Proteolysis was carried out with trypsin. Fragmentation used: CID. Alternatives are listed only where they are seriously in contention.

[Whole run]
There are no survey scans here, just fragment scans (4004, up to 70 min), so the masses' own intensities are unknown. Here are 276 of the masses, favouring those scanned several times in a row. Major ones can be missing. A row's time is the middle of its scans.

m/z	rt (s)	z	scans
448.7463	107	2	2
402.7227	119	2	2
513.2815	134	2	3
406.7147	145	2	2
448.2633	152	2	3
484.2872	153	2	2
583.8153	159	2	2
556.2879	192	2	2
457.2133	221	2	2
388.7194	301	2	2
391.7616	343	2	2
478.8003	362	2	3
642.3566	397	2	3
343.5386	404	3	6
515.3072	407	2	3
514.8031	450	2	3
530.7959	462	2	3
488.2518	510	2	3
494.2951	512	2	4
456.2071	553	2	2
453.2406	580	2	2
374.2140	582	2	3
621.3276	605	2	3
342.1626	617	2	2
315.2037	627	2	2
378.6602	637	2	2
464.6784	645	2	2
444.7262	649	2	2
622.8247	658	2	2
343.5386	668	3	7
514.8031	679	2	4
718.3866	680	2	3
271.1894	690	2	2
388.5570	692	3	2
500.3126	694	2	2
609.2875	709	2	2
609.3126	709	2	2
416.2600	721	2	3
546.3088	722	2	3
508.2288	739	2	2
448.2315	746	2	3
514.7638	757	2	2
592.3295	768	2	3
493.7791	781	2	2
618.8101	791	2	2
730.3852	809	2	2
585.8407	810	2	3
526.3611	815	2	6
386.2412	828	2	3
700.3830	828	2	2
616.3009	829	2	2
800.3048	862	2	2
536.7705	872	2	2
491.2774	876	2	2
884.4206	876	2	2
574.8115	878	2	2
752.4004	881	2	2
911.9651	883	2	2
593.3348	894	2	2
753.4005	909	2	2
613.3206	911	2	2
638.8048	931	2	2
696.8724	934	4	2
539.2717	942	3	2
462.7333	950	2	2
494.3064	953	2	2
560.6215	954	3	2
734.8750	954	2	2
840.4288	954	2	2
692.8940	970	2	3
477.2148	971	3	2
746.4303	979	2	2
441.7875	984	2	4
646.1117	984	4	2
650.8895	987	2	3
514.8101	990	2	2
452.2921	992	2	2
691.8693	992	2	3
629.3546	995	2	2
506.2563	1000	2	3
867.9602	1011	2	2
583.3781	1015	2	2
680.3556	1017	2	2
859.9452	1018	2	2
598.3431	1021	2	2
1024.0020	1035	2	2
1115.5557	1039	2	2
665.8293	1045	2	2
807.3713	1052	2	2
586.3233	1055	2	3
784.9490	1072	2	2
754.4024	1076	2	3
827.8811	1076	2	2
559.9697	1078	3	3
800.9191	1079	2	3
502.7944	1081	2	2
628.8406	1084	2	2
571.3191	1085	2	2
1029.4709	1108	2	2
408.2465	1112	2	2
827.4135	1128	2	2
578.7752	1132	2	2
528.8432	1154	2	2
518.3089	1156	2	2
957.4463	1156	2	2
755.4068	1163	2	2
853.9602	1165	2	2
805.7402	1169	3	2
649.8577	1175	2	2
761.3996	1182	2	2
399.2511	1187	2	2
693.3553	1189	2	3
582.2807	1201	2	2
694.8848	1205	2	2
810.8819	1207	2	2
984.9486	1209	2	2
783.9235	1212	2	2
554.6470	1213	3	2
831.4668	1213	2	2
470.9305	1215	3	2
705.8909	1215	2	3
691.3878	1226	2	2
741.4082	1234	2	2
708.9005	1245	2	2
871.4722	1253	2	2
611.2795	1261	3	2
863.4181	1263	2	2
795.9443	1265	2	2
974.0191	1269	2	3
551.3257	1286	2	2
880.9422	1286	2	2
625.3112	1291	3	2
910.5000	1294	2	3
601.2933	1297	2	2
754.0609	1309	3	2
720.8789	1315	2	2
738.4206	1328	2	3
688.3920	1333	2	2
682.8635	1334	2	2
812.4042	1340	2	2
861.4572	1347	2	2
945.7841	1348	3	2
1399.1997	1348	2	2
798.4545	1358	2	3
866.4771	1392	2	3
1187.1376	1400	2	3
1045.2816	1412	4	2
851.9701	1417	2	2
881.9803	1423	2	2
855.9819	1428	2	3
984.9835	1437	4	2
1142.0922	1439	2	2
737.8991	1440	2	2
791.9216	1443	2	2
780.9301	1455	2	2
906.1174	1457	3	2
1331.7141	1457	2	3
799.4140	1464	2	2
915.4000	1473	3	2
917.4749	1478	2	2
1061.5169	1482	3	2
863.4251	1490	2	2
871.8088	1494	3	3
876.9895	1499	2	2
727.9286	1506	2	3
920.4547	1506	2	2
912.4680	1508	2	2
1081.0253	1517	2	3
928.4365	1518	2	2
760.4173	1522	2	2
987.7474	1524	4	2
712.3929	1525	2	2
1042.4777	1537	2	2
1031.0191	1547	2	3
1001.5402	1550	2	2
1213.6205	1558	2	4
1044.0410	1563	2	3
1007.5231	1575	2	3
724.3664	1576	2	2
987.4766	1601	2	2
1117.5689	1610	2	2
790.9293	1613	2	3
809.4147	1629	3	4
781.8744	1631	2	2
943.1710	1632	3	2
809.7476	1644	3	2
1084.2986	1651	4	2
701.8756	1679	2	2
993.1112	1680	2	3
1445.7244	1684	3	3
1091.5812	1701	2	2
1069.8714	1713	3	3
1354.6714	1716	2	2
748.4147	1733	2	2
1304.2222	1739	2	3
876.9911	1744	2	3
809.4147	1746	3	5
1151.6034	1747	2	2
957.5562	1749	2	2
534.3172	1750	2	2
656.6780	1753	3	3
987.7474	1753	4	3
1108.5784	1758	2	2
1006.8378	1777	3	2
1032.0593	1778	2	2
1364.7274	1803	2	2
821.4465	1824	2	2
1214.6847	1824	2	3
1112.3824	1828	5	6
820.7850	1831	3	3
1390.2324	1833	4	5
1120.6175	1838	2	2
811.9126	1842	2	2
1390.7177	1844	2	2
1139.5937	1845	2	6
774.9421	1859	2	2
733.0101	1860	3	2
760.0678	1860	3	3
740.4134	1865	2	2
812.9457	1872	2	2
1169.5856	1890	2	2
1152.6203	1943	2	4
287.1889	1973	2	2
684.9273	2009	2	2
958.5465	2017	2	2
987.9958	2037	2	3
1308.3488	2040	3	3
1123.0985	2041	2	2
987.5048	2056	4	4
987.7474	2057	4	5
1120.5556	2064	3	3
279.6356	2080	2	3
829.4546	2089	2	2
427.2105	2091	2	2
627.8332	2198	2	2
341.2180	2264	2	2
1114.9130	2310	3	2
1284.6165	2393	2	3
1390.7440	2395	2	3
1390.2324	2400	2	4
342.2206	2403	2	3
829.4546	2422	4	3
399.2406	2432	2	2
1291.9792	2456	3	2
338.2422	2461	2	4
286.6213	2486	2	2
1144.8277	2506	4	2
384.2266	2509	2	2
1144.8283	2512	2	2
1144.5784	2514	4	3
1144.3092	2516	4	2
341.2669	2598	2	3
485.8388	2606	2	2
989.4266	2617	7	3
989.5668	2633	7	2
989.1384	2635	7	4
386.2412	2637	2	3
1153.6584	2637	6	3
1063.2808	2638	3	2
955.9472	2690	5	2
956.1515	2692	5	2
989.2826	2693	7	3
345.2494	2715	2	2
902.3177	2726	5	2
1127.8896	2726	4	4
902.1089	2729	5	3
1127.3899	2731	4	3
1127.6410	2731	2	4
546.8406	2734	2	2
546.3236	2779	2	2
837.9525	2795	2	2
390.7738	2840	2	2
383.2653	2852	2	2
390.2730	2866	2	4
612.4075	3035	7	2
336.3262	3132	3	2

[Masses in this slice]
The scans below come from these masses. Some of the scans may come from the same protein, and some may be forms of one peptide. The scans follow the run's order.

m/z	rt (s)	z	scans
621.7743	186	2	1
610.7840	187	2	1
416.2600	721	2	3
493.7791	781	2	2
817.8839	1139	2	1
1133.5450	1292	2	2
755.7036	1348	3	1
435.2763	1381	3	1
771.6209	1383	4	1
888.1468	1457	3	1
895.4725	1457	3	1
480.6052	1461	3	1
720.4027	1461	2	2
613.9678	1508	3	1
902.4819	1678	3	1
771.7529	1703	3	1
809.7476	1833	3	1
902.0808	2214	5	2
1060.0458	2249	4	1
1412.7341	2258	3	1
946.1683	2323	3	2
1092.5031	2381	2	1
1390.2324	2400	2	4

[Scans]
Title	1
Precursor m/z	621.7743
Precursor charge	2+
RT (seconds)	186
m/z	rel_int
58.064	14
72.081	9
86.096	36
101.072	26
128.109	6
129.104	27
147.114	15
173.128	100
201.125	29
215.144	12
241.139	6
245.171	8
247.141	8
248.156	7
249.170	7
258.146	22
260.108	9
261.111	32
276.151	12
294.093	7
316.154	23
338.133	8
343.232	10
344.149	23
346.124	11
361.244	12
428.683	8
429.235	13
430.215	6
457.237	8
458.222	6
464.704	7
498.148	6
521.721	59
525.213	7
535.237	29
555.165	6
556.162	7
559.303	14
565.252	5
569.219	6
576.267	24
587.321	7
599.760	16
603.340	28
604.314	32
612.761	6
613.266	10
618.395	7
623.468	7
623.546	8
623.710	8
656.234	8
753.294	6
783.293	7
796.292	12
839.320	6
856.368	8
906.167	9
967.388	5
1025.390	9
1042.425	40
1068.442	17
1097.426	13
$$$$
Labelled peaks:
imm. V: 72.081
imm. L/I: 86.096
imm. Q: 101.072
y1-H2O: 129.104
y1: 147.114
a2: 173.128
b2: 201.125
y2-H2O: 258.146
y2: 276.151
b3: 338.133
y8++: 521.721
b5: 565.252
p-H2O++: 612.761
p-NH3++: 613.266
b7: 839.320
b8: 967.388
y8-NH3: 1025.390
y8: 1042.425
First choice: TVDLNNC[Carbamidomethyl]QEK, carrying a sodium ion in place of a proton (+21.982 Da) at an undetermined site
Confidence: 90%

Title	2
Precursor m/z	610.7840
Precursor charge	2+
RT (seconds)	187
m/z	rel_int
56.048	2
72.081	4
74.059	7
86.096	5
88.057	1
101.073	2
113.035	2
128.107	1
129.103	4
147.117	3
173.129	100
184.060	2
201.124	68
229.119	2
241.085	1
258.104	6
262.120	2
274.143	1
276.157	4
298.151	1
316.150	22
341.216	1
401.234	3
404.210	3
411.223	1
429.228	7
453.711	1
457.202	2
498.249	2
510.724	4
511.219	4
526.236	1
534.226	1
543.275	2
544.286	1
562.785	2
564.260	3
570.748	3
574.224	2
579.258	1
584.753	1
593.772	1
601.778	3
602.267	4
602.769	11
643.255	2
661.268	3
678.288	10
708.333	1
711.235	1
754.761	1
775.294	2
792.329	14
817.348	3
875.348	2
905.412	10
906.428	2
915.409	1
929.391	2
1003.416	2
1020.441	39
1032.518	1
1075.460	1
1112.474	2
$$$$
Compared with scan 1, this peptide measures about 21.98 Da lighter. Recurring here: that scan's b2 and y2. Moved by the same mass, divided by the ion's charge: that scan's b3 to 316.150, b5 to 543.275, b7 to 817.348, y8 to 1020.441, y8++ to 510.724.
Labelled peaks:
imm. V: 72.081
a1: 74.059
imm. L/I: 86.096
y1-H2O: 129.103
a2: 173.129
b2: 201.124
internal DL: 229.119
y2: 276.157
b3: 316.150
y3: 404.210
b4-H2O: 411.223
b4: 429.228
internal DLNN: 457.202
y8++: 510.724
b5: 543.275
p-H2O++: 601.778
p-NH3++: 602.267
y5: 678.288
y6-NH3: 775.294
y6: 792.329
b7: 817.348
y7: 905.412
y8-NH3: 1003.416
y8: 1020.441
First choice: TVDLNNC[Carbamidomethyl]QEK
Confidence: 99%

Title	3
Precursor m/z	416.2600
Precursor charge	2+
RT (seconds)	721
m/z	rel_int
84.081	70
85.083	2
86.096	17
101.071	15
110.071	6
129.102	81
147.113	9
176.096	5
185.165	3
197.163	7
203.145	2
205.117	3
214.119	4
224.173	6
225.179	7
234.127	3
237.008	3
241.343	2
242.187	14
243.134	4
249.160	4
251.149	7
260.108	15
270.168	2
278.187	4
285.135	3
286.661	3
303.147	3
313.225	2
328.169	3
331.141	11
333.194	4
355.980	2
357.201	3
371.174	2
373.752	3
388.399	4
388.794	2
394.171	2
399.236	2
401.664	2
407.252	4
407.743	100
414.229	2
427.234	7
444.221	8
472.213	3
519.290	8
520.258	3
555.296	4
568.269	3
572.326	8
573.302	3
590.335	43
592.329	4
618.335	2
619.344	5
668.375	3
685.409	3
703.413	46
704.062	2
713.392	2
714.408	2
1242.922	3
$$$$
Labelled peaks: no ion series assigned
First choice: unidentified

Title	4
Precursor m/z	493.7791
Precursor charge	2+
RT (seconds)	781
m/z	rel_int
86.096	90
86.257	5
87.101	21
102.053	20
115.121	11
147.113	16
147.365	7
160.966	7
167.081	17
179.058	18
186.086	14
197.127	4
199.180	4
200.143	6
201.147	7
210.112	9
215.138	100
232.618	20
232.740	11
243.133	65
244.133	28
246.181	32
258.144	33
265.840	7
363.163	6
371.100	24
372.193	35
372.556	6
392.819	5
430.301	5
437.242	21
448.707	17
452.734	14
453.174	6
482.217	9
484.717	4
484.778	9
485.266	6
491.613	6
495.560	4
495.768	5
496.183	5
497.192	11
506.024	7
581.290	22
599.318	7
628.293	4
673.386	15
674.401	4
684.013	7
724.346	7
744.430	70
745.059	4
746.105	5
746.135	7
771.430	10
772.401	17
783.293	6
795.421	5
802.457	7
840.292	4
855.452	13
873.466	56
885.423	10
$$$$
Labelled peaks: no ion series assigned
First choice: no peptide assigned

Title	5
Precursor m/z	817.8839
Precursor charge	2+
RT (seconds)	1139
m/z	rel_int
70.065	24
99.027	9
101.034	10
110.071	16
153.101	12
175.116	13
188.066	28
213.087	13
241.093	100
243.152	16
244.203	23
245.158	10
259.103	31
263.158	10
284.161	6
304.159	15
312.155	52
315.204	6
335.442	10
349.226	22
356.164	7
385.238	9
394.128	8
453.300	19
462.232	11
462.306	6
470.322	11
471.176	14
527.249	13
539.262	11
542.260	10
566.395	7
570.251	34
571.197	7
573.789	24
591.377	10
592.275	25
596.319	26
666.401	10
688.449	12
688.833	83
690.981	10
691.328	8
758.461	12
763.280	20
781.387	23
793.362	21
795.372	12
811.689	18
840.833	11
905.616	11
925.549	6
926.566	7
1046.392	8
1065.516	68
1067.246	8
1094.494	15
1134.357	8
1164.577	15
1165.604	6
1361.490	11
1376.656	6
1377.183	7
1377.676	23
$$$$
Labelled peaks:
imm. P: 70.065
b1: 101.034
y1: 175.116
b2: 188.066
internal PD: 213.087
b3-H2O: 241.093
b3: 259.103
internal PDV: 312.155
b5: 471.176
b6: 570.251
y10-H2O++: 573.789
y12++: 688.833
y9: 1065.516
y10: 1164.577
y12: 1376.656
First choice: [Carbamyl]-GSAPDVPMQNYGSLR
Confidence: 40%
Runners-up: other [60%]

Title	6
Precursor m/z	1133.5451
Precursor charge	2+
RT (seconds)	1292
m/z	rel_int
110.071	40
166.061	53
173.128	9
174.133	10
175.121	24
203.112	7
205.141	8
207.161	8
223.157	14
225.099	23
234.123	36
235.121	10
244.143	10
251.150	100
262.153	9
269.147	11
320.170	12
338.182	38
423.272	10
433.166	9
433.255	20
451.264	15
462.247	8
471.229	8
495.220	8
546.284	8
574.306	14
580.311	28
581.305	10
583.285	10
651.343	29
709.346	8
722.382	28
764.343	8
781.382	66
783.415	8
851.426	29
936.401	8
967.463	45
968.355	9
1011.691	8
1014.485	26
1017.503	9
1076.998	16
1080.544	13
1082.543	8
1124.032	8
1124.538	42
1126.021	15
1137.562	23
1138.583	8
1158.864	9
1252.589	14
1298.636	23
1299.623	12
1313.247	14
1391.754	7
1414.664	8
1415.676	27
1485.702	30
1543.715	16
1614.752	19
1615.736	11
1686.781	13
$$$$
Labelled peaks:
imm. H: 110.071
y1: 175.121
a2: 223.157
internal HS: 225.099
y2-H2O: 244.143
b2: 251.150
y2: 262.153
b3-H2O: 320.170
b3: 338.182
a4: 423.272
b4-H2O: 433.255
b4: 451.264
b5: 580.311
y5: 583.285
b6: 651.343
b7: 722.382
y7: 781.382
b8: 851.426
y8: 967.463
b9: 1014.485
y19++: 1076.998
y9: 1080.544
p-H2O++: 1124.538
y10: 1137.562
y11: 1252.589
b12: 1299.623
y12: 1415.676
b13: 1485.702
y14: 1615.736
y15: 1686.781
First choice: IHSIEAAEYN[Deamidated]GIWPTSSFSR
Confidence: 99%

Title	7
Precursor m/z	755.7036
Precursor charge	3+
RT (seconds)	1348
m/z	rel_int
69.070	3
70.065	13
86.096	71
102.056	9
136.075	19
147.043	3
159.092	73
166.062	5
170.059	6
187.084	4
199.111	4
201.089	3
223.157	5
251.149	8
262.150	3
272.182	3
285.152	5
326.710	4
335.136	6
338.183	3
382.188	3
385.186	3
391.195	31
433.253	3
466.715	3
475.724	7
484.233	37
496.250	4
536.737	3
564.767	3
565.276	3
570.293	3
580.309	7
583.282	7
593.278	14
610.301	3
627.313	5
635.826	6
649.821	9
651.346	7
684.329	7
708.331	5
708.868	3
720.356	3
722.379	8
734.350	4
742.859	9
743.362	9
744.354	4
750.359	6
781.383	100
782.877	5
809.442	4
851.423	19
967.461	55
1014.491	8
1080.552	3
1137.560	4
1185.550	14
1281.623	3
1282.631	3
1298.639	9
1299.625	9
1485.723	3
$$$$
Relative to scan 6, this peptide measures about 0.99 Da lighter. Recurring here: scan 6's b8, b9, y2, y5, y7, y8, y9 and y10. Moved by the same mass: that scan's b12 to 1298.639.
Labelled peaks:
imm. P: 70.065
imm. L/I: 86.096
imm. E: 102.056
imm. Y: 136.075
imm. W: 159.092
internal EA: 201.089
a2: 223.157
b2: 251.149
y2: 262.150
internal NGI: 285.152
internal YNG: 335.136
b3: 338.183
y7-H2O++: 382.188
internal WPT: 385.186
y7++: 391.195
b4-H2O: 433.253
y8-NH3++: 475.724
y8++: 484.233
y4: 496.250
b10++: 564.767
y5-H2O: 565.276
b5: 580.309
y5: 583.282
b11++: 593.278
b12++: 649.821
b6: 651.346
y6: 684.329
b7: 722.379
b13-NH3++: 734.350
b13++: 742.859
b13++ M+1: 743.362
y7: 781.383
b14-NH3++: 782.877
b8: 851.423
y8: 967.461
b9: 1014.491
y9: 1080.552
y10: 1137.560
b11: 1185.550
b12-NH3: 1281.623
b12-NH3 M+1: 1282.631
b12: 1298.639
First choice: IHSIEAAEYNGIWPTSSFSR
Confidence: 99%

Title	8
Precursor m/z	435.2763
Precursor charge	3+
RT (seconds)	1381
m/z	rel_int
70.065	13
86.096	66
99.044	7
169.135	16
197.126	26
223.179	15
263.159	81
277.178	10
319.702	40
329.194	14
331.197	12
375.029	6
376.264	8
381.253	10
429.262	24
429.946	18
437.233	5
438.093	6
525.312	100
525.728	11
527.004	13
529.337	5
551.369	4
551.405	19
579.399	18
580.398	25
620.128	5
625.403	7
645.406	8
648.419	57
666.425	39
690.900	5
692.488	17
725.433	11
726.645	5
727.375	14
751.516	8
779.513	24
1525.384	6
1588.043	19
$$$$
Labelled peaks:
imm. P: 70.065
imm. L/I: 86.096
internal PV: 197.126
y5++: 263.159
y6++: 319.702
y3: 329.194
b7-H2O++: 381.253
y5: 525.312
a5: 551.405
b5: 579.399
b6-H2O: 648.419
b6: 666.425
y7: 725.433
a7: 751.516
b7: 779.513
First choice: VRLPLSLPVGPR
Confidence: 80%
Runners-up: other [20%]

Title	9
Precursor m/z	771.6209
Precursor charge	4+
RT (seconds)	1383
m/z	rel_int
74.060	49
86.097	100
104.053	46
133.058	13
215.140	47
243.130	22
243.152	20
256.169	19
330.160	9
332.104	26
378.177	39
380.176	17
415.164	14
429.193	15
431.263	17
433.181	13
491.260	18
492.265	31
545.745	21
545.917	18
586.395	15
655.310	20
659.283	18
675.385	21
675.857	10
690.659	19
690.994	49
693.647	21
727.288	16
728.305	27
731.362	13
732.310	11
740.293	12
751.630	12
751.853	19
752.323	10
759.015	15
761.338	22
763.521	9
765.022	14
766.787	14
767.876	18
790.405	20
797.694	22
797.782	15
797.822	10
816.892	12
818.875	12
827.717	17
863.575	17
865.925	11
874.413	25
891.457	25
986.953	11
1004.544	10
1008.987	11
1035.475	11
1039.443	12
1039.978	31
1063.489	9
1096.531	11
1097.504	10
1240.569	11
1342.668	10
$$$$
Labelled peaks:
y1++: 74.060
imm. L/I: 86.097
y3: 378.177
y4: 491.260
b17+++: 655.310
y6: 675.385
b18+++: 693.647
b13-H2O++: 752.323
b13++: 761.338
b20+++: 765.022
y7: 790.405
b15-NH3++: 865.925
b15++: 874.413
y8: 891.457
y9: 1004.544
b18++: 1039.978
b19++: 1096.531
First choice: LQDKNHC[Carbamidomethyl]HVAC[Carbamidomethyl]SALLTDDLTDAIIC[Carbamidomethyl]AK selected as M+1
Confidence: 75%
Runners-up: LQ[Deamidated]DKNHC[Carbamidomethyl]HVAC[Carbamidomethyl]SALLTDDLTDAIIC[Carbamidomethyl]AK [10%]; other [15%]
Deamidation and a 13C precursor both add about 1 Da.
Source protein: Lysozyme D1 (LOC100055156, F7DXW1)

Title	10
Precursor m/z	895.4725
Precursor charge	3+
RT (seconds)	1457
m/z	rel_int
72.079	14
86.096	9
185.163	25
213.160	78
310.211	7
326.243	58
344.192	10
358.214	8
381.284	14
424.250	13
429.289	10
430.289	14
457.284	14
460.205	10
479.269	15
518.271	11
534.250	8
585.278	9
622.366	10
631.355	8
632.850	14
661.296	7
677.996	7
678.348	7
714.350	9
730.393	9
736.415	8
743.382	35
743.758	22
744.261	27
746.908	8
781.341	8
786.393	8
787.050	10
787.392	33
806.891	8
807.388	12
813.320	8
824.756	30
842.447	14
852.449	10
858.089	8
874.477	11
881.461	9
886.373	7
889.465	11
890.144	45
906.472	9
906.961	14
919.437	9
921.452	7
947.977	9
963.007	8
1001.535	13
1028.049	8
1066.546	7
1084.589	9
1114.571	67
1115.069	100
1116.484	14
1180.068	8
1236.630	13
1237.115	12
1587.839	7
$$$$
Labelled peaks:
imm. V: 72.079
imm. L/I: 86.096
a2: 185.163
b2: 213.160
b3: 326.243
a4: 429.289
b4: 457.284
y5: 518.271
y6: 631.355
y13++: 746.908
y22+++: 824.756
b15++: 842.447
p-H2O+++: 889.465
b16++: 906.472
y17++: 947.977
b17++: 963.007
y9: 1001.535
y20++: 1114.571
y20++ M+1: 1115.069
y22++: 1236.630
First choice: IVLMPVHTDADIDKIQLEIQAGSR plus a sodium ion in place of a proton (+21.982 Da), site not determined
Confidence: 40%
Runners-up: other [60%]

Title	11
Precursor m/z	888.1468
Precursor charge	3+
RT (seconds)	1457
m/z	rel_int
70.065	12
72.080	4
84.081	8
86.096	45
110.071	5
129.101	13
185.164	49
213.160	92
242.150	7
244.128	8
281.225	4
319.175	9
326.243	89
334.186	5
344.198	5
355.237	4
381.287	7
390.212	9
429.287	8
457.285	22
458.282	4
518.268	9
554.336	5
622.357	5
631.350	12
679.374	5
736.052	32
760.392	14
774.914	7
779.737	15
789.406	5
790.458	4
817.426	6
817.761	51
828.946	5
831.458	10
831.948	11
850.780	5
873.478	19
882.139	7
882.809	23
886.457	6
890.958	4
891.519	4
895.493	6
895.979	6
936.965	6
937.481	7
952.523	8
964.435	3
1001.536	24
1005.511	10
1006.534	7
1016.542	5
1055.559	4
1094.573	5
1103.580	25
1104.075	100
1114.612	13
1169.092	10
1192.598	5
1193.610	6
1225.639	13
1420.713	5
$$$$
Labelled peaks:
imm. P: 70.065
imm. V: 72.080
imm. K-NH3: 84.081
imm. L/I: 86.096
imm. H: 110.071
a2: 185.164
b2: 213.160
internal IQ: 242.150
internal DK: 244.128
y3: 319.175
b3: 326.243
internal PVH: 334.186
internal VLM: 344.198
internal IQL: 355.237
y4: 390.212
a4: 429.287
b4: 457.285
y5: 518.268
b5: 554.336
y6: 631.350
y12++: 679.374
y7: 760.392
b14++: 774.914
y21+++: 779.737
b7: 790.458
y22+++: 817.426
y15++: 828.946
b15++: 831.458
y8: 873.478
p-H2O+++: 882.139
y16++: 886.457
b8: 891.519
b16++: 895.493
y9: 1001.536
y18++: 1005.511
b9: 1006.534
b18++: 1016.542
y20-H2O++: 1094.573
y20++: 1103.580
y10: 1114.612
y21++: 1169.092
b11: 1192.598
b11 M+1: 1193.610
y22++: 1225.639
b13: 1420.713
First choice: IVLMPVHTDADIDKIQLEIQAGSR
Confidence: 99%

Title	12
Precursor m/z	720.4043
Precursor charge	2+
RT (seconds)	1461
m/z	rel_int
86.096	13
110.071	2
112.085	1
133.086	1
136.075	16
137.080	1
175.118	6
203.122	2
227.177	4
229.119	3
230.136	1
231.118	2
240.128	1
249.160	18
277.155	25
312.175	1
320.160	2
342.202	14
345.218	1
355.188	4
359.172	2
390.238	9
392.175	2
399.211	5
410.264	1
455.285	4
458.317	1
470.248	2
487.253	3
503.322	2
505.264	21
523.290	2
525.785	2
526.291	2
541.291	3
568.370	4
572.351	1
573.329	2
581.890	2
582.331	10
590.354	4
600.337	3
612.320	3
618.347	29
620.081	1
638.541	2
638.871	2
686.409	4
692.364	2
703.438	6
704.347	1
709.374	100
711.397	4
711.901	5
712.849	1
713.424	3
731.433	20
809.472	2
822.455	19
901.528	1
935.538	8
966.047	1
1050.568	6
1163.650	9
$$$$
Labelled peaks:
imm. L/I: 86.096
imm. H: 110.071
imm. Y: 136.075
imm. Y M+1: 137.080
y1: 175.118
internal LD: 229.119
a2: 249.160
b2: 277.155
y2: 312.175
internal LLD: 342.202
y7++: 355.188
b3: 390.238
y3: 399.211
internal LLDL: 455.285
y4: 470.248
b4-H2O: 487.253
b4: 505.264
y10++: 525.785
y5: 541.291
y11-H2O++: 573.329
y11++: 582.331
a5: 590.354
b5-H2O: 600.337
y6: 612.320
b5: 618.347
y12++: 638.871
a6: 703.438
y7: 709.374
p-H2O++: 711.397
p-NH3++: 711.901
b6-H2O: 713.424
b6: 731.433
y8: 822.455
y9: 935.538
y10: 1050.568
y11: 1163.650
First choice: YLLDLLPAAASHR
Confidence: 99%

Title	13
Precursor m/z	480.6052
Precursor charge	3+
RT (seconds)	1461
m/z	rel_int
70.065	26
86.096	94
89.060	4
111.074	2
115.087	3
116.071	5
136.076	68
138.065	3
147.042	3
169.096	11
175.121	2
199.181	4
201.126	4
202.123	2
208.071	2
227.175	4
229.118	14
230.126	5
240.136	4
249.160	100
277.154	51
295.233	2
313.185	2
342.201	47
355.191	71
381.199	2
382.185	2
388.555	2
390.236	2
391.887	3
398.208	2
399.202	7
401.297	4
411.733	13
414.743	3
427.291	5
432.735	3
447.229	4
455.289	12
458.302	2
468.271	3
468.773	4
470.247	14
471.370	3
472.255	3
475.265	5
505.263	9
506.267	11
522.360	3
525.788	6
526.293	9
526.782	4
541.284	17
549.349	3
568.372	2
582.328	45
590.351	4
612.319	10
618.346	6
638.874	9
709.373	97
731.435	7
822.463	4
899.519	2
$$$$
Same neutral mass as scan 12, at another charge and at about the same time. Recurring here: scan 12's y5, y6, y7, y7++, y8, y10++, y11++ and y12++.
Labelled peaks:
imm. P: 70.065
imm. L/I: 86.096
imm. Y: 136.076
internal PA: 169.096
y1: 175.121
internal LL-CO: 199.181
internal LL: 227.175
internal LD: 229.118
internal PAA: 240.136
a2: 249.160
b2: 277.154
internal LLD: 342.201
y7++: 355.191
y3-H2O: 381.199
y3-NH3: 382.185
y11+++: 388.555
b3: 390.236
y3: 399.202
y8++: 411.733
internal LLDL: 455.289
y9++: 468.271
y9++ M+1: 468.773
y4: 470.247
b4: 505.263
y10++: 525.788
y5: 541.284
y11++: 582.328
a5: 590.351
y6: 612.319
b5: 618.346
y12++: 638.874
y7: 709.373
b6: 731.435
y8: 822.463
b8: 899.519
First choice: YLLDLLPAAASHR
Confidence: 99%

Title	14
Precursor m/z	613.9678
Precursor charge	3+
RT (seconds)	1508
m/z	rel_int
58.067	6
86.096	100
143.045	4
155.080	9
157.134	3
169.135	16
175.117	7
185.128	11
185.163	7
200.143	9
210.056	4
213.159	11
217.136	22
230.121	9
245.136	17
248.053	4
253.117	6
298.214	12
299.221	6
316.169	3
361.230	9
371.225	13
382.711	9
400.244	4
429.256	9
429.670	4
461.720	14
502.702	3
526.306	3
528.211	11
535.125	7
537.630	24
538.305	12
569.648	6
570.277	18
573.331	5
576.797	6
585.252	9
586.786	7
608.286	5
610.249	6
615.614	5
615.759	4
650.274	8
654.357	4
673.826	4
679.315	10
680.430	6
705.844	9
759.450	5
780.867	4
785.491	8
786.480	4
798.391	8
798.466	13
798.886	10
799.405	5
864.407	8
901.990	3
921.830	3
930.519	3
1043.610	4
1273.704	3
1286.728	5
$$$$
Labelled peaks:
imm. L/I: 86.096
y1: 175.117
a2: 217.136
b2: 245.136
b3: 316.169
b6-H2O: 570.277
y5: 573.331
p-NH3+++: 608.286
y14++: 705.844
y7: 785.491
y16++: 798.391
y16++ M+1: 798.886
First choice: LMANSAGSVADLVEVGIR with a calcium ion in place of two protons (+37.947 Da) (unlocalised)
Confidence: 35%
Runners-up: other [65%]

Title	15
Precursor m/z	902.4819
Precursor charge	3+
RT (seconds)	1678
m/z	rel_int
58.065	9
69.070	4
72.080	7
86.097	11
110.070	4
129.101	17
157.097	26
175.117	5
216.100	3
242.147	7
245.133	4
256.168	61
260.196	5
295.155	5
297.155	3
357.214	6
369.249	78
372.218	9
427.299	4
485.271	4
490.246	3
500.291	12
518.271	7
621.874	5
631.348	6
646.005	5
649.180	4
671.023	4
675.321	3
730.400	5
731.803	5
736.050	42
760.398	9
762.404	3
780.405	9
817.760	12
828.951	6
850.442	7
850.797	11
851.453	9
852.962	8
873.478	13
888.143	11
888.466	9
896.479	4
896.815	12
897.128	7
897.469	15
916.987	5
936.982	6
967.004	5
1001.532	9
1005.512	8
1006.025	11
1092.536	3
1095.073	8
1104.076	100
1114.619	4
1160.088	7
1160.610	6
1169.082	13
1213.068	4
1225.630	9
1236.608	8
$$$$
Relative to scan 11, this peptide measures about 43.01 Da heavier. The peaks in common include that scan's y7, y8, y9, y10, y15++, y18++, y21++ and y22++. Shifted by that mass, divided by the ion's charge: scan 11's b2 to 256.168, b3 to 369.249, b4 to 500.291, b15++ to 852.962, b16++ to 916.987.
Labelled peaks:
imm. V: 72.080
imm. L/I: 86.097
imm. H: 110.070
a1: 129.101
b1: 157.097
y1: 175.117
internal AGS: 216.100
internal LM: 245.133
b2: 256.168
internal IDK: 357.214
b3: 369.249
internal DKIQ: 485.271
b4: 500.291
y5: 518.271
y11++: 621.874
y6: 631.348
y7: 760.398
y15++: 828.951
b15++: 852.962
y8: 873.478
p-H2O+++: 896.479
p-NH3+++: 896.815
b16++: 916.987
y17++: 936.982
y9: 1001.532
y18++: 1005.512
y20-NH3++: 1095.073
y10: 1114.619
y21-H2O++: 1160.088
y21++: 1169.082
y22++: 1225.630
First choice: [Carbamyl]-IVLMPVHTDADIDKIQLEIQAGSR
Confidence: 90%

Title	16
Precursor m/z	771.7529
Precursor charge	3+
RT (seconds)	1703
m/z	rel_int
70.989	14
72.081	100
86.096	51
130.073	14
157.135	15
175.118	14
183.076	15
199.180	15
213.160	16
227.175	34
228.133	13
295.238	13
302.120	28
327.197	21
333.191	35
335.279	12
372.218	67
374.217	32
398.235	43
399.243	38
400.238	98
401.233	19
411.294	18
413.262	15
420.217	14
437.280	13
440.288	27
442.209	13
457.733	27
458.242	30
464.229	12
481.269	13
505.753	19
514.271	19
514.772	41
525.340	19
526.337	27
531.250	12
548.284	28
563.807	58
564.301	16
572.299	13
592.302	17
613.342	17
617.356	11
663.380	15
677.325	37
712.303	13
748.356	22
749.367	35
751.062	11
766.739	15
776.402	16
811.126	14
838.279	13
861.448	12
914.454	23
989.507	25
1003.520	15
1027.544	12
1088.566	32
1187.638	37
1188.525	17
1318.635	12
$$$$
Labelled peaks:
imm. V: 72.081
imm. L/I: 86.096
y2: 333.191
internal LVVV: 411.294
internal VQLV: 440.288
b9++: 457.733
b10-NH3++: 505.753
b10++: 514.271
y4-NH3: 531.250
y4: 548.284
b11++: 563.807
b6: 572.299
b12++: 613.342
y5: 677.325
y6: 748.356
y7: 861.448
b9: 914.454
y8: 989.507
b10: 1027.544
y9: 1088.566
y10: 1187.638
First choice: SDAAKVDVQLVVVQLAETNWK
Confidence: 99%

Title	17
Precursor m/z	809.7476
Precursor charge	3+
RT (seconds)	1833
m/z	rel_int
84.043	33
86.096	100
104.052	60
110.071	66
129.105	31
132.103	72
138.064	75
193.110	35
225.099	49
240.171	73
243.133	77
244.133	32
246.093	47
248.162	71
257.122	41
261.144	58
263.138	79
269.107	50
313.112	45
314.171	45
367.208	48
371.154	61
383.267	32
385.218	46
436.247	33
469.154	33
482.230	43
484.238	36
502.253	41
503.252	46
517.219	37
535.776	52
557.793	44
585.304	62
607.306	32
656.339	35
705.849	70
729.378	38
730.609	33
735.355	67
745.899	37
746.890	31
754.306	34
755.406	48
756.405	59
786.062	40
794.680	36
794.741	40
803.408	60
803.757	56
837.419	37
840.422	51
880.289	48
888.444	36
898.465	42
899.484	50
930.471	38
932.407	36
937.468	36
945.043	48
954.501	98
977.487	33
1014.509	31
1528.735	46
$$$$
Labelled peaks:
imm. E-H2O: 84.043
imm. L/I: 86.096
imm. M: 104.052
imm. H: 110.071
y3++: 193.110
y2: 248.162
internal QAG: 257.122
b2: 269.107
internal LEA: 314.171
y3-H2O: 367.208
internal VIGI: 383.267
y3: 385.218
b4: 517.219
y5: 585.304
b6: 729.378
y7: 755.406
b8: 899.484
y9-NH3: 937.468
y9: 954.501
b18-H2O++: 977.487
b9: 1014.509
y14: 1528.735
First choice: HMTFVIGIN[Deamidated]TNMIQAGLEAHTK
Confidence: 35%
Runners-up: HMTFVIGINTNMIQAGLEAHTK selected as M+1 [35%]; other [30%]

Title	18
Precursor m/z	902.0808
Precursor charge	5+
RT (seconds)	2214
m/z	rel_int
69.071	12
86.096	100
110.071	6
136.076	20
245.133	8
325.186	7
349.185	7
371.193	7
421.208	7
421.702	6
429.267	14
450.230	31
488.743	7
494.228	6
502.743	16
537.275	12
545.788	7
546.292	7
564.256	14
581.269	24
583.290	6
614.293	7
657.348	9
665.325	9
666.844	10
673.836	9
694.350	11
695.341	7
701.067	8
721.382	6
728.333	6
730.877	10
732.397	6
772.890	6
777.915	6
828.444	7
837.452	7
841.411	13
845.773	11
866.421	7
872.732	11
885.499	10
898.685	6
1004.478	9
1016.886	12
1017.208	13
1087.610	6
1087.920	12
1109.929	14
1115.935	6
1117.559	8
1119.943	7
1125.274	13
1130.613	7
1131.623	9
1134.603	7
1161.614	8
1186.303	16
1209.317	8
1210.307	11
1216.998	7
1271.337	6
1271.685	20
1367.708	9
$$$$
Labelled peaks:
imm. L/I: 86.096
imm. H: 110.071
imm. Y: 136.076
internal LM: 245.133
y3: 349.185
internal IAAD: 371.193
b7++: 421.208
internal TLLT: 429.267
y4: 450.230
b8-NH3++: 494.228
b8++: 502.743
y5: 581.269
b5: 614.293
b11-NH3++: 665.325
b11++: 673.836
y6: 694.350
b12-H2O++: 721.382
b13-H2O++: 777.915
b14-H2O++: 828.444
b14++: 837.452
b7: 841.411
b8: 1004.478
y30+++: 1087.610
b9: 1117.559
y11: 1161.614
b32+++: 1209.317
b34+++: 1271.337
First choice: IRNDDLNYIQTLLTVSLTLHLLQADEHTLPIAADLMTSSR selected as M+1
Confidence: 80%
Runners-up: IRNDDLNYIQTLLTVSLTLHLLQ[Deamidated]ADEHTLPIAADLMTSSR [5%]; other [15%]
Deamidation and a 13C precursor both add about 1 Da.

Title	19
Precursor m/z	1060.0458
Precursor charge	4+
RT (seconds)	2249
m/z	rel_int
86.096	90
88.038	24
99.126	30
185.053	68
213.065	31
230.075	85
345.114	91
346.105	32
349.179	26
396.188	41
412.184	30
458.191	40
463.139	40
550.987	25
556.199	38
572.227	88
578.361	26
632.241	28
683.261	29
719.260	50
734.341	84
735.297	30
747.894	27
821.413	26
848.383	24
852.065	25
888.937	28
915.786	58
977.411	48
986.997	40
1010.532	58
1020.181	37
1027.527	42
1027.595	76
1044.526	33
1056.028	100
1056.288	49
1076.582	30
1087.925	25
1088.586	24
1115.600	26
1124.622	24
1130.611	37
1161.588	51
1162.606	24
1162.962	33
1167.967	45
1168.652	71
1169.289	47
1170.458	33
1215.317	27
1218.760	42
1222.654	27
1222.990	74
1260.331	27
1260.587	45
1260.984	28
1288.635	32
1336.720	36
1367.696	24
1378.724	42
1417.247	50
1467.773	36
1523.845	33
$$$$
Labelled peaks:
imm. L/I: 86.096
b2: 230.075
y3: 349.179
y7-H2O++: 396.188
b4: 458.191
b5: 572.227
b6: 735.297
y14-H2O++: 747.894
y15++: 821.413
b7: 848.383
y30+++: 1087.925
y31+++: 1130.611
y11: 1161.588
y33+++: 1222.654
y33+++ M+1: 1222.990
y36+++: 1336.720
y25++: 1367.696
y26++: 1417.247
y27++: 1467.773
First choice: NDDLNYIQTLLTVSLTLHLLQ[Deamidated]ADEHTLPIAADLMTSSR
Confidence: 70%
Runners-up: other [30%]

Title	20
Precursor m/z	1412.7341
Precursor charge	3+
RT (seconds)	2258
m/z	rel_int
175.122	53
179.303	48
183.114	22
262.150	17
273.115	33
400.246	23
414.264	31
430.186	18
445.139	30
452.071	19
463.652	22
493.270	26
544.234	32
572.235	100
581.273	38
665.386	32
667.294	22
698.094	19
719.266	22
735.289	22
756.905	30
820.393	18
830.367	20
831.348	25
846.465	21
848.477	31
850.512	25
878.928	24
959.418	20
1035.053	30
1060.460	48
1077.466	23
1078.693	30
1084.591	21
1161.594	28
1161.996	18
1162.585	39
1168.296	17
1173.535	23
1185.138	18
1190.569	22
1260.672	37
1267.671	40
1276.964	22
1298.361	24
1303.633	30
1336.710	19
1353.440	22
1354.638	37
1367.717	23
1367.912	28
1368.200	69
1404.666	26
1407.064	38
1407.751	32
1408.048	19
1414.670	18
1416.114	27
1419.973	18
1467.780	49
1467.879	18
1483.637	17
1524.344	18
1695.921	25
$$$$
Labelled peaks:
y1: 175.122
y2: 262.150
a5: 544.234
b5: 572.235
y5: 581.273
b6: 735.289
y14++: 756.905
b7-H2O: 830.367
b7-NH3: 831.348
y16++: 878.928
b8-NH3: 959.418
b9-NH3: 1060.460
b9: 1077.466
b19++: 1084.591
y11: 1161.594
b10-NH3: 1173.535
b10: 1190.569
b11: 1303.633
p-NH3+++: 1407.064
y26-H2O++: 1407.751
First choice: NDDLNYIQTLLTVSLTLHLLQADEHTLPIAADLMTSSR
Confidence: 90%

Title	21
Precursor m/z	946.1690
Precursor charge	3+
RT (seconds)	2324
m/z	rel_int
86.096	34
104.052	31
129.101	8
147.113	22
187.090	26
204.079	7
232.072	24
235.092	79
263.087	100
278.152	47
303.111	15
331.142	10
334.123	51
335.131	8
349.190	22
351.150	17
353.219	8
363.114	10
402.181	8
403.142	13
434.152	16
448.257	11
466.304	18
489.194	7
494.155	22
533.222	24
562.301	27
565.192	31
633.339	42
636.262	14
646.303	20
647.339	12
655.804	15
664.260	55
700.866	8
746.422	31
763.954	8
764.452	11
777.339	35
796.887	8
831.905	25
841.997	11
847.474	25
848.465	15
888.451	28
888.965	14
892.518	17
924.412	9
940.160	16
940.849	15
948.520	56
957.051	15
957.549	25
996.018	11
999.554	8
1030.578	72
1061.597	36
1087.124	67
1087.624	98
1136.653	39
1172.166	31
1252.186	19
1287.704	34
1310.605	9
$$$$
Labelled peaks:
imm. L/I: 86.096
imm. M: 104.052
y1-H2O: 129.101
y1: 147.113
internal AC[Carbamidomethyl]-CO: 204.079
internal AC[Carbamidomethyl]: 232.072
a2: 235.092
b2: 263.087
y2: 278.152
internal AC[Carbamidomethyl]A: 303.111
internal C[Carbamidomethyl]AV: 331.142
b3: 334.123
y3: 349.190
internal PALA: 353.219
internal MAC[Carbamidomethyl]: 363.114
internal AC[Carbamidomethyl]AV: 402.181
internal MAC[Carbamidomethyl]A: 434.152
y4: 448.257
internal PALAL: 466.304
b4: 494.155
y5: 562.301
b5: 565.192
y6: 633.339
a6: 636.262
b11++: 655.804
b6: 664.260
y7: 746.422
y15++: 763.954
y15++ M+1: 764.452
b7: 777.339
b15++: 831.905
y16++: 841.997
y8: 847.474
b16++: 888.451
y17++: 892.518
b8: 924.412
p-H2O+++: 940.160
y9: 948.520
y18++: 957.051
y18++ M+1: 957.549
y19++: 1030.578
y10: 1061.597
y20++: 1087.124
y20++ M+1: 1087.624
y21++: 1136.653
y22++: 1172.166
y23++: 1252.186
y24++: 1287.704
b11: 1310.605
First choice: MMAC[Carbamidomethyl]AVIFETRPALALITTIANVAMK
Confidence: 99%

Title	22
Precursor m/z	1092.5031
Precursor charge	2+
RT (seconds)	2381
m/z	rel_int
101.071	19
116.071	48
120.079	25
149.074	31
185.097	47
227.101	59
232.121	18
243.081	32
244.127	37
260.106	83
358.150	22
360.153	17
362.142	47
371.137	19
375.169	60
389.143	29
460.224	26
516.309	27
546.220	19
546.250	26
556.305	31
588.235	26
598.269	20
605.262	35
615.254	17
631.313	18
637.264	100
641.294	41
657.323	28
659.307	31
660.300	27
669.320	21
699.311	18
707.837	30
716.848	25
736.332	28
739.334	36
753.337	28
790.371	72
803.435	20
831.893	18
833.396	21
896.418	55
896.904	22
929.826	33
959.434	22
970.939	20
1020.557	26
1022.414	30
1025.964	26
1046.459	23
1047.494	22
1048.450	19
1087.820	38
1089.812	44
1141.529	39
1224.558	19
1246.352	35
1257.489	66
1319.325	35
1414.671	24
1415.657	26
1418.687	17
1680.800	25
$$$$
Labelled peaks:
imm. Q: 101.071
y1: 116.071
imm. F: 120.079
y2-NH3: 227.101
y2: 244.127
y3-NH3: 358.150
y3: 375.169
b5: 546.220
y5-NH3: 588.235
y5: 605.262
a6: 631.313
b6-H2O: 641.294
b6: 659.307
y7-H2O: 833.396
b8: 959.434
b9: 1046.459
b10-H2O: 1141.529
b13-H2O: 1414.671
b13-NH3: 1415.657
b15: 1680.800
First choice: MGLEDIWNSLSSVFTEMQP
Confidence: 99%
Source protein: Chromosome 5 C1orf56 homolog (A0A9L0SLJ4)

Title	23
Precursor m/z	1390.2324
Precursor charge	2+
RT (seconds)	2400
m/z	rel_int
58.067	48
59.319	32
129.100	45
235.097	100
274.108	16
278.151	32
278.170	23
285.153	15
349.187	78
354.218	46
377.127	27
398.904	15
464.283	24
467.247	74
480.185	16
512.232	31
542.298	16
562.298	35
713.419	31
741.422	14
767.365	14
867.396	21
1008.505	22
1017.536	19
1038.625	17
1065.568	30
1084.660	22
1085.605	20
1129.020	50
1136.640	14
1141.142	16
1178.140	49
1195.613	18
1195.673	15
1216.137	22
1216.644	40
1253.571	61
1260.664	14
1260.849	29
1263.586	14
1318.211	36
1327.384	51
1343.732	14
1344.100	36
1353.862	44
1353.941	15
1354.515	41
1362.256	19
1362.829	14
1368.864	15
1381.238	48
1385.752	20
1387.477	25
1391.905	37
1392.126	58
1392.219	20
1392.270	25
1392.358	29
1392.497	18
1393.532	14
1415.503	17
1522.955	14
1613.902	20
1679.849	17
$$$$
Relative to scan 21, this peptide measures about 57.03 Da lighter. Recurring here: that scan's y2, y3, y5 and y21++. Moved by the same mass: that scan's b11 to 1253.571.
Labelled peaks:
y1-H2O: 129.100
y2: 278.151
internal ANV: 285.153
y3: 349.187
internal MACA: 377.127
y5: 562.298
y21++: 1136.640
b23++: 1216.137
b23++ M+1: 1216.644
b11: 1253.571
First choice: MMACAVIFETRPALALITTIANVAMK
Confidence: 70%
Runners-up: other [30%]

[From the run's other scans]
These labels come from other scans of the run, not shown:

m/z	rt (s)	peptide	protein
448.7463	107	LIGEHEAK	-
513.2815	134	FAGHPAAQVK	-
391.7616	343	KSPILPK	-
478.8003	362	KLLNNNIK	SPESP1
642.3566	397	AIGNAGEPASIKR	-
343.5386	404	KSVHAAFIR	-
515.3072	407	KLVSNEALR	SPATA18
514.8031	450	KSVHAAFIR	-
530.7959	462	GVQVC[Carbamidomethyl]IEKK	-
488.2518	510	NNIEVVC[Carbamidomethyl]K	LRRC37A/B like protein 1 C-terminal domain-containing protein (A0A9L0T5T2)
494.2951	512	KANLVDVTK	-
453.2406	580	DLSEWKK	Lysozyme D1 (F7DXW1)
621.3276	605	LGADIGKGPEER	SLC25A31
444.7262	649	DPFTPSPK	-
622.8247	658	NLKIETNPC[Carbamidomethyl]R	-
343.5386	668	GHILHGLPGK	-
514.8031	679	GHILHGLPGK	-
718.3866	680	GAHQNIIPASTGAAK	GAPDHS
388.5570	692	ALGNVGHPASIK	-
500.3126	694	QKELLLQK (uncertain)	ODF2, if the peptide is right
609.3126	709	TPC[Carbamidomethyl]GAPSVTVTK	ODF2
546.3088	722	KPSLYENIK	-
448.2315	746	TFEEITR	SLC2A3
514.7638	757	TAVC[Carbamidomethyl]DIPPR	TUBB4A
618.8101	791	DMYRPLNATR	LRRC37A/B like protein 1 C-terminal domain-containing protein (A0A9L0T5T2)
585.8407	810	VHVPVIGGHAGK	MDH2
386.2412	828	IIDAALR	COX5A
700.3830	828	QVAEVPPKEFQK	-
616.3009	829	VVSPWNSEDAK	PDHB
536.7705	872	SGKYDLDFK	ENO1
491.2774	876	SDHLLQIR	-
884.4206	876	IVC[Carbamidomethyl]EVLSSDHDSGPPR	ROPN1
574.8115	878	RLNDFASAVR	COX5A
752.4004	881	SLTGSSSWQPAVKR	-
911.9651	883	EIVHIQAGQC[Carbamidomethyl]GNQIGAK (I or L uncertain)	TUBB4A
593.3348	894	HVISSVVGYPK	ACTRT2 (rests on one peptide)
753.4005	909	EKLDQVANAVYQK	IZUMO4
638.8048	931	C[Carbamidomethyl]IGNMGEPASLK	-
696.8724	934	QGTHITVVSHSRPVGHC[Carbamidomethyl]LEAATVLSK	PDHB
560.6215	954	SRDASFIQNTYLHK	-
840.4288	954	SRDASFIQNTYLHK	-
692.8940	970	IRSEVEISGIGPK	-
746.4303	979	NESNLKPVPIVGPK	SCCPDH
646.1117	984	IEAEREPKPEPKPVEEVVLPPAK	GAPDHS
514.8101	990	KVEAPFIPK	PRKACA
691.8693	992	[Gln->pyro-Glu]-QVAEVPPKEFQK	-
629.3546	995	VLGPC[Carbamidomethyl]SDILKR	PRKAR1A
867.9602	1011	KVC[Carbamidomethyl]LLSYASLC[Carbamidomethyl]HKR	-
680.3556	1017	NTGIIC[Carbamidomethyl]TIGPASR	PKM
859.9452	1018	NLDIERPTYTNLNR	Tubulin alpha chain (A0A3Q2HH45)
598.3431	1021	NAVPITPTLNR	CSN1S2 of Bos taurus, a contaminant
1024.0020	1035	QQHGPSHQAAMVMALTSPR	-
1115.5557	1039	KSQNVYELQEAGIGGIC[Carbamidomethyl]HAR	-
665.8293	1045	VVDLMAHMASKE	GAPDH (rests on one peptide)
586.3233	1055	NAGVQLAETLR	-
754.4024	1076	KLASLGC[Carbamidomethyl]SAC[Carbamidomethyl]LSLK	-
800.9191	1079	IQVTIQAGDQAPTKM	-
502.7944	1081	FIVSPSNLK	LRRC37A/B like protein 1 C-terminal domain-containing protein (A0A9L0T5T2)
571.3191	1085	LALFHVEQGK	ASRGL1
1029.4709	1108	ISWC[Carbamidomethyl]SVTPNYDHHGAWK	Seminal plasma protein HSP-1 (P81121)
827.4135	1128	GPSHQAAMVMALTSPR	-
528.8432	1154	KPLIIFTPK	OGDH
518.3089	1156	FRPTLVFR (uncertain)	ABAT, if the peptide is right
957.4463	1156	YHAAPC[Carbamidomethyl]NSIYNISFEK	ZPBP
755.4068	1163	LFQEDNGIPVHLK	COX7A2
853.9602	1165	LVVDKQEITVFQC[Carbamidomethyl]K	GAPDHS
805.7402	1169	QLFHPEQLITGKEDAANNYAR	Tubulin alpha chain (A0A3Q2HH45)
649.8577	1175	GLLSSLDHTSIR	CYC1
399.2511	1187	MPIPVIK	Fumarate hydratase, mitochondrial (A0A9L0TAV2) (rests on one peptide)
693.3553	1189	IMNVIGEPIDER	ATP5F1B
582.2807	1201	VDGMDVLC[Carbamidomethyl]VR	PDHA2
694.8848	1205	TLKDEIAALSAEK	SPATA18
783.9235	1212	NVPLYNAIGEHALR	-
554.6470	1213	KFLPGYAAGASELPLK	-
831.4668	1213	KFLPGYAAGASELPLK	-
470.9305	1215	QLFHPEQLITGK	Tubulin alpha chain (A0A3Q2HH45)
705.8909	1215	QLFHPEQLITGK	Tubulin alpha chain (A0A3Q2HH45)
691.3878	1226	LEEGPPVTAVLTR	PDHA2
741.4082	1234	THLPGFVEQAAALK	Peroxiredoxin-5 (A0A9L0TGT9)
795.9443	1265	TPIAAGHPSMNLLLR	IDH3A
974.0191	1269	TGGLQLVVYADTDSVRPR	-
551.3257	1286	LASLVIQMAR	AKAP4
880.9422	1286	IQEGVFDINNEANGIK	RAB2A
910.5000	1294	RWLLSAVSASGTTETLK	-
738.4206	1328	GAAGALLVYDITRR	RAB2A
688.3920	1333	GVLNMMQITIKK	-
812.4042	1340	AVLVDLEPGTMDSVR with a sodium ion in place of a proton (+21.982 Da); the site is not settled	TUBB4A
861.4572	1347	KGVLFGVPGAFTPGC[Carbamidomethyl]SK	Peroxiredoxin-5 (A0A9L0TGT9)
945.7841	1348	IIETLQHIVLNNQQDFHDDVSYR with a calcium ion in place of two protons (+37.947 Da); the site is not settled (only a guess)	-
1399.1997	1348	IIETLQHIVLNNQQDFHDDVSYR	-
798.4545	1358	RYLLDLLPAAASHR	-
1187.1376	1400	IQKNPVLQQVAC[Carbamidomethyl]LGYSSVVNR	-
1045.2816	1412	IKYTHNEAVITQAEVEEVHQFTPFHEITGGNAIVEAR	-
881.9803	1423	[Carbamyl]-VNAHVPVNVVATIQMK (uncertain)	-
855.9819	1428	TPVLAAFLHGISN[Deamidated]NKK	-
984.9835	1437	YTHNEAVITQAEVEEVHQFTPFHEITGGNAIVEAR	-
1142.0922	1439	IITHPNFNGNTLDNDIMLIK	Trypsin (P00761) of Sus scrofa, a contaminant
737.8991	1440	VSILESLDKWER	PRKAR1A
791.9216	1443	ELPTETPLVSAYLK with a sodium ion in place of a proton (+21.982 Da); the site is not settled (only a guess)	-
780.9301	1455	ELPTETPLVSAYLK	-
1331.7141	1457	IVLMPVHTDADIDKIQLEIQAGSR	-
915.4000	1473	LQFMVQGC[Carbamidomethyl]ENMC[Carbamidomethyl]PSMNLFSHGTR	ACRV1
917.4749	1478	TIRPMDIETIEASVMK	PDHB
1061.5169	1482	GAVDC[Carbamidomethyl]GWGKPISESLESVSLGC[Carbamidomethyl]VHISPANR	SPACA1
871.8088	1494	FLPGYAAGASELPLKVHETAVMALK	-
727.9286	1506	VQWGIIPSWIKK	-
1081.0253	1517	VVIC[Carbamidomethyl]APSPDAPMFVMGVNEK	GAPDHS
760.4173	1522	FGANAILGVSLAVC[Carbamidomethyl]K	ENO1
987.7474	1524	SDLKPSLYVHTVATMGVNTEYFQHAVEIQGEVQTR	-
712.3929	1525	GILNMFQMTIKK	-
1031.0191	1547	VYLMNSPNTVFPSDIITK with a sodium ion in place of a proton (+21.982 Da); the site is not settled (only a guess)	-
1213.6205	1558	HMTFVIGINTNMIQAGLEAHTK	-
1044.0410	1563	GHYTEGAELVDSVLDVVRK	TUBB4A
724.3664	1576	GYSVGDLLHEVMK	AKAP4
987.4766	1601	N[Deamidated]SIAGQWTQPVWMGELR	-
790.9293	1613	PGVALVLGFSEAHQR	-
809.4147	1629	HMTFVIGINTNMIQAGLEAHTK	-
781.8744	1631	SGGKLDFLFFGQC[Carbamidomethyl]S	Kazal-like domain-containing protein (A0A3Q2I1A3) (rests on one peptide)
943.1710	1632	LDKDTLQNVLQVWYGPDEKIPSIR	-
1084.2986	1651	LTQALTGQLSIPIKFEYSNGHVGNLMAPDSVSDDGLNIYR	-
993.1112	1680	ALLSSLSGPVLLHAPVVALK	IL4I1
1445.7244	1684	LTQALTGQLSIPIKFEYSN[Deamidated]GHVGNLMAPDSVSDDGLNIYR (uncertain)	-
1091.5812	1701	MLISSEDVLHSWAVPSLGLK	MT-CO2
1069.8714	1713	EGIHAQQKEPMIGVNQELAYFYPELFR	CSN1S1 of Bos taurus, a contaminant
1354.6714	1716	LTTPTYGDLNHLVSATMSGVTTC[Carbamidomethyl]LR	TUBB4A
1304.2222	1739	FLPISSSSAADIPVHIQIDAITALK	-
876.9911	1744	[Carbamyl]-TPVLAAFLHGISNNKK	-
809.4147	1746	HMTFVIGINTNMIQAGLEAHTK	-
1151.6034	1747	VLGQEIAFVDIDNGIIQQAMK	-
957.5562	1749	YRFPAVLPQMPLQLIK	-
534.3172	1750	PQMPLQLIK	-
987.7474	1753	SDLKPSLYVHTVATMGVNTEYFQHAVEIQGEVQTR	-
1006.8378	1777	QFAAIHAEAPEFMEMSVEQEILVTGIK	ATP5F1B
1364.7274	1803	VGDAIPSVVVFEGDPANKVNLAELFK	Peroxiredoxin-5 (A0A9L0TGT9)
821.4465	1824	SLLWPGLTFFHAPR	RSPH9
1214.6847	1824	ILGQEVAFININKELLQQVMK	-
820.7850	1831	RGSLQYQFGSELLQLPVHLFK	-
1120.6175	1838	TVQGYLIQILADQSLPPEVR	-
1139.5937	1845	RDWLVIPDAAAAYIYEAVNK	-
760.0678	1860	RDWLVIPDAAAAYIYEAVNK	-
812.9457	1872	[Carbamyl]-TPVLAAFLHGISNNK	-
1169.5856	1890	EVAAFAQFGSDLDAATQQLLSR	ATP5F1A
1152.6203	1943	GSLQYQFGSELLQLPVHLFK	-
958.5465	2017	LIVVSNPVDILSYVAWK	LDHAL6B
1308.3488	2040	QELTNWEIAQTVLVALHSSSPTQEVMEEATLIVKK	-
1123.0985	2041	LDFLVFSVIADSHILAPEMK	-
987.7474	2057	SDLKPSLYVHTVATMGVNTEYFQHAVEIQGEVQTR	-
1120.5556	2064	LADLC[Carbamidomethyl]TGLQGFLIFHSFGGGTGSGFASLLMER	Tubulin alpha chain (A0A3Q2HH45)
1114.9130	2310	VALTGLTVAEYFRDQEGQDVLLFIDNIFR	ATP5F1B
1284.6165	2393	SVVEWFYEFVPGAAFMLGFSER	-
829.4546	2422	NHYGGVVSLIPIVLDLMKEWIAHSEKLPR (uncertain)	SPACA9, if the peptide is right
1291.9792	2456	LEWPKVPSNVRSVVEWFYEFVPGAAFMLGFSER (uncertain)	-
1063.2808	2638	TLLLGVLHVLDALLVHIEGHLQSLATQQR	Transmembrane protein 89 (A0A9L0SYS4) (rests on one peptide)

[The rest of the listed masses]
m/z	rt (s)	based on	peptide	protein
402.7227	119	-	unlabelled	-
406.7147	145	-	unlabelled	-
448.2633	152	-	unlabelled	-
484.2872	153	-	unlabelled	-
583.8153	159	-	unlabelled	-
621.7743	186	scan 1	TVDLNNC[Carbamidomethyl]QEK with a sodium ion in place of a proton (+21.982 Da); the site is not settled	-
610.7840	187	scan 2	TVDLNNC[Carbamidomethyl]QEK	-
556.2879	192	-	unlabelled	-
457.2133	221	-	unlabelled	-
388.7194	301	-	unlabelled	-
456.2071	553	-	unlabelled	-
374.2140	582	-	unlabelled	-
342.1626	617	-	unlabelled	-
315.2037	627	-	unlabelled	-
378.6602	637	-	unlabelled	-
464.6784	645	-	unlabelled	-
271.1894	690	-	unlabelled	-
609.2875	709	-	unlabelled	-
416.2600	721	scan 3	unlabelled	-
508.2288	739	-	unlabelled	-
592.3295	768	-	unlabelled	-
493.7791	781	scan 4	unlabelled	-
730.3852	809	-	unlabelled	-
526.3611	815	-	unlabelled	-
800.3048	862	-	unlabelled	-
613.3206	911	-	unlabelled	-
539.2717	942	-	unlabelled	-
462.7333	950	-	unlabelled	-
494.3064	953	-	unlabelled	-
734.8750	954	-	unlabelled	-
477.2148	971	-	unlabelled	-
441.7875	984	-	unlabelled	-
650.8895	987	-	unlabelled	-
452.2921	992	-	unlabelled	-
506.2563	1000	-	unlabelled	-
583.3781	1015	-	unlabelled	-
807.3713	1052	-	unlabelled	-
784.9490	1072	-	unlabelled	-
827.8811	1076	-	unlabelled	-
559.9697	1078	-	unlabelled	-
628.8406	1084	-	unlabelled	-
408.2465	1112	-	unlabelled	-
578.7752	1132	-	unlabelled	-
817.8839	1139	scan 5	[Carbamyl]-GSAPDVPMQNYGSLR (only a guess)	-
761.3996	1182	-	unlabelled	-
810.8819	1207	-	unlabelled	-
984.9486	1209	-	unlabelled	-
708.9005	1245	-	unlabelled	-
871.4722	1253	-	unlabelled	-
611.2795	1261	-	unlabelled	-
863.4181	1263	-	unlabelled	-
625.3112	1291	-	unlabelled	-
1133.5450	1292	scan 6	IHSIEAAEYN[Deamidated]GIWPTSSFSR	-
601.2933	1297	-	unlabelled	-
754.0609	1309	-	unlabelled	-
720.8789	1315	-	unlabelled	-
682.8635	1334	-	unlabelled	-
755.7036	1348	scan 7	IHSIEAAEYNGIWPTSSFSR	-
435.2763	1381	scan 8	VRLPLSLPVGPR (uncertain)	-
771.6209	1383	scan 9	LQDKNHC[Carbamidomethyl]HVAC[Carbamidomethyl]SALLTDDLTDAIIC[Carbamidomethyl]AK selected as M+1 (uncertain)	Lysozyme D1 (F7DXW1)
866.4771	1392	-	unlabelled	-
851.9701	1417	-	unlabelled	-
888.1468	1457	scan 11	IVLMPVHTDADIDKIQLEIQAGSR	-
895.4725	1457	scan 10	IVLMPVHTDADIDKIQLEIQAGSR with a sodium ion in place of a proton (+21.982 Da) (unlocalised) (only a guess)	-
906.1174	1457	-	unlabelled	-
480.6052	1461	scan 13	YLLDLLPAAASHR	-
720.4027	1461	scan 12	YLLDLLPAAASHR	-
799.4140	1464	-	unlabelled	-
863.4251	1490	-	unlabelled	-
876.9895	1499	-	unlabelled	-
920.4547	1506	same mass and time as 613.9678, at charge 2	LMANSAGSVADLVEVGIR and a calcium ion in place of two protons (+37.947 Da), position not fixed by the fragments (only a guess)	-
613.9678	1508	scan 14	LMANSAGSVADLVEVGIR plus a calcium ion in place of two protons (+37.947 Da), site not determined (only a guess)	-
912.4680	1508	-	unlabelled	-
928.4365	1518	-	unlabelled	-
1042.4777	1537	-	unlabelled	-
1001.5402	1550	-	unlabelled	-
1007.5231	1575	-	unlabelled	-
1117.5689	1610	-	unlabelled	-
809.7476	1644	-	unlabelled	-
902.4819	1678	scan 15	[Carbamyl]-IVLMPVHTDADIDKIQLEIQAGSR	-
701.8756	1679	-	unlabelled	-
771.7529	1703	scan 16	SDAAKVDVQLVVVQLAETNWK	-
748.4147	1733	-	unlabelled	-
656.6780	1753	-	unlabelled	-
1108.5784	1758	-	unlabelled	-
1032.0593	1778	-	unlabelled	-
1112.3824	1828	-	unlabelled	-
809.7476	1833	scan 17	HMTFVIGIN[Deamidated]TNMIQAGLEAHTK (only a guess)	-
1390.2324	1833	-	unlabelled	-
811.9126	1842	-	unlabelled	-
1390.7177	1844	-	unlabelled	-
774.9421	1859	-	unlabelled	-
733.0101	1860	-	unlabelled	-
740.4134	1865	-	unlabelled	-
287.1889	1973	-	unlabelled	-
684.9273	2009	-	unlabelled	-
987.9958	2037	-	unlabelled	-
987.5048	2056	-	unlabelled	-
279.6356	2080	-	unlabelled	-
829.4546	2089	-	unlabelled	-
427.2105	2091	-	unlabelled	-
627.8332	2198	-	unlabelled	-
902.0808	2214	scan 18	IRNDDLNYIQTLLTVSLTLHLLQADEHTLPIAADLMTSSR selected as M+1 (uncertain)	-
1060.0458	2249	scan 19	NDDLNYIQTLLTVSLTLHLLQ[Deamidated]ADEHTLPIAADLMTSSR (uncertain)	-
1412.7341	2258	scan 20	NDDLNYIQTLLTVSLTLHLLQADEHTLPIAADLMTSSR	-
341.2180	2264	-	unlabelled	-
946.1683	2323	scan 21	MMAC[Carbamidomethyl]AVIFETRPALALITTIANVAMK	-
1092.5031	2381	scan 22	MGLEDIWNSLSSVFTEMQP	Chromosome 5 C1orf56 homolog (A0A9L0SLJ4)
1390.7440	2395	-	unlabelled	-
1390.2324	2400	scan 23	MMACAVIFETRPALALITTIANVAMK (uncertain)	-
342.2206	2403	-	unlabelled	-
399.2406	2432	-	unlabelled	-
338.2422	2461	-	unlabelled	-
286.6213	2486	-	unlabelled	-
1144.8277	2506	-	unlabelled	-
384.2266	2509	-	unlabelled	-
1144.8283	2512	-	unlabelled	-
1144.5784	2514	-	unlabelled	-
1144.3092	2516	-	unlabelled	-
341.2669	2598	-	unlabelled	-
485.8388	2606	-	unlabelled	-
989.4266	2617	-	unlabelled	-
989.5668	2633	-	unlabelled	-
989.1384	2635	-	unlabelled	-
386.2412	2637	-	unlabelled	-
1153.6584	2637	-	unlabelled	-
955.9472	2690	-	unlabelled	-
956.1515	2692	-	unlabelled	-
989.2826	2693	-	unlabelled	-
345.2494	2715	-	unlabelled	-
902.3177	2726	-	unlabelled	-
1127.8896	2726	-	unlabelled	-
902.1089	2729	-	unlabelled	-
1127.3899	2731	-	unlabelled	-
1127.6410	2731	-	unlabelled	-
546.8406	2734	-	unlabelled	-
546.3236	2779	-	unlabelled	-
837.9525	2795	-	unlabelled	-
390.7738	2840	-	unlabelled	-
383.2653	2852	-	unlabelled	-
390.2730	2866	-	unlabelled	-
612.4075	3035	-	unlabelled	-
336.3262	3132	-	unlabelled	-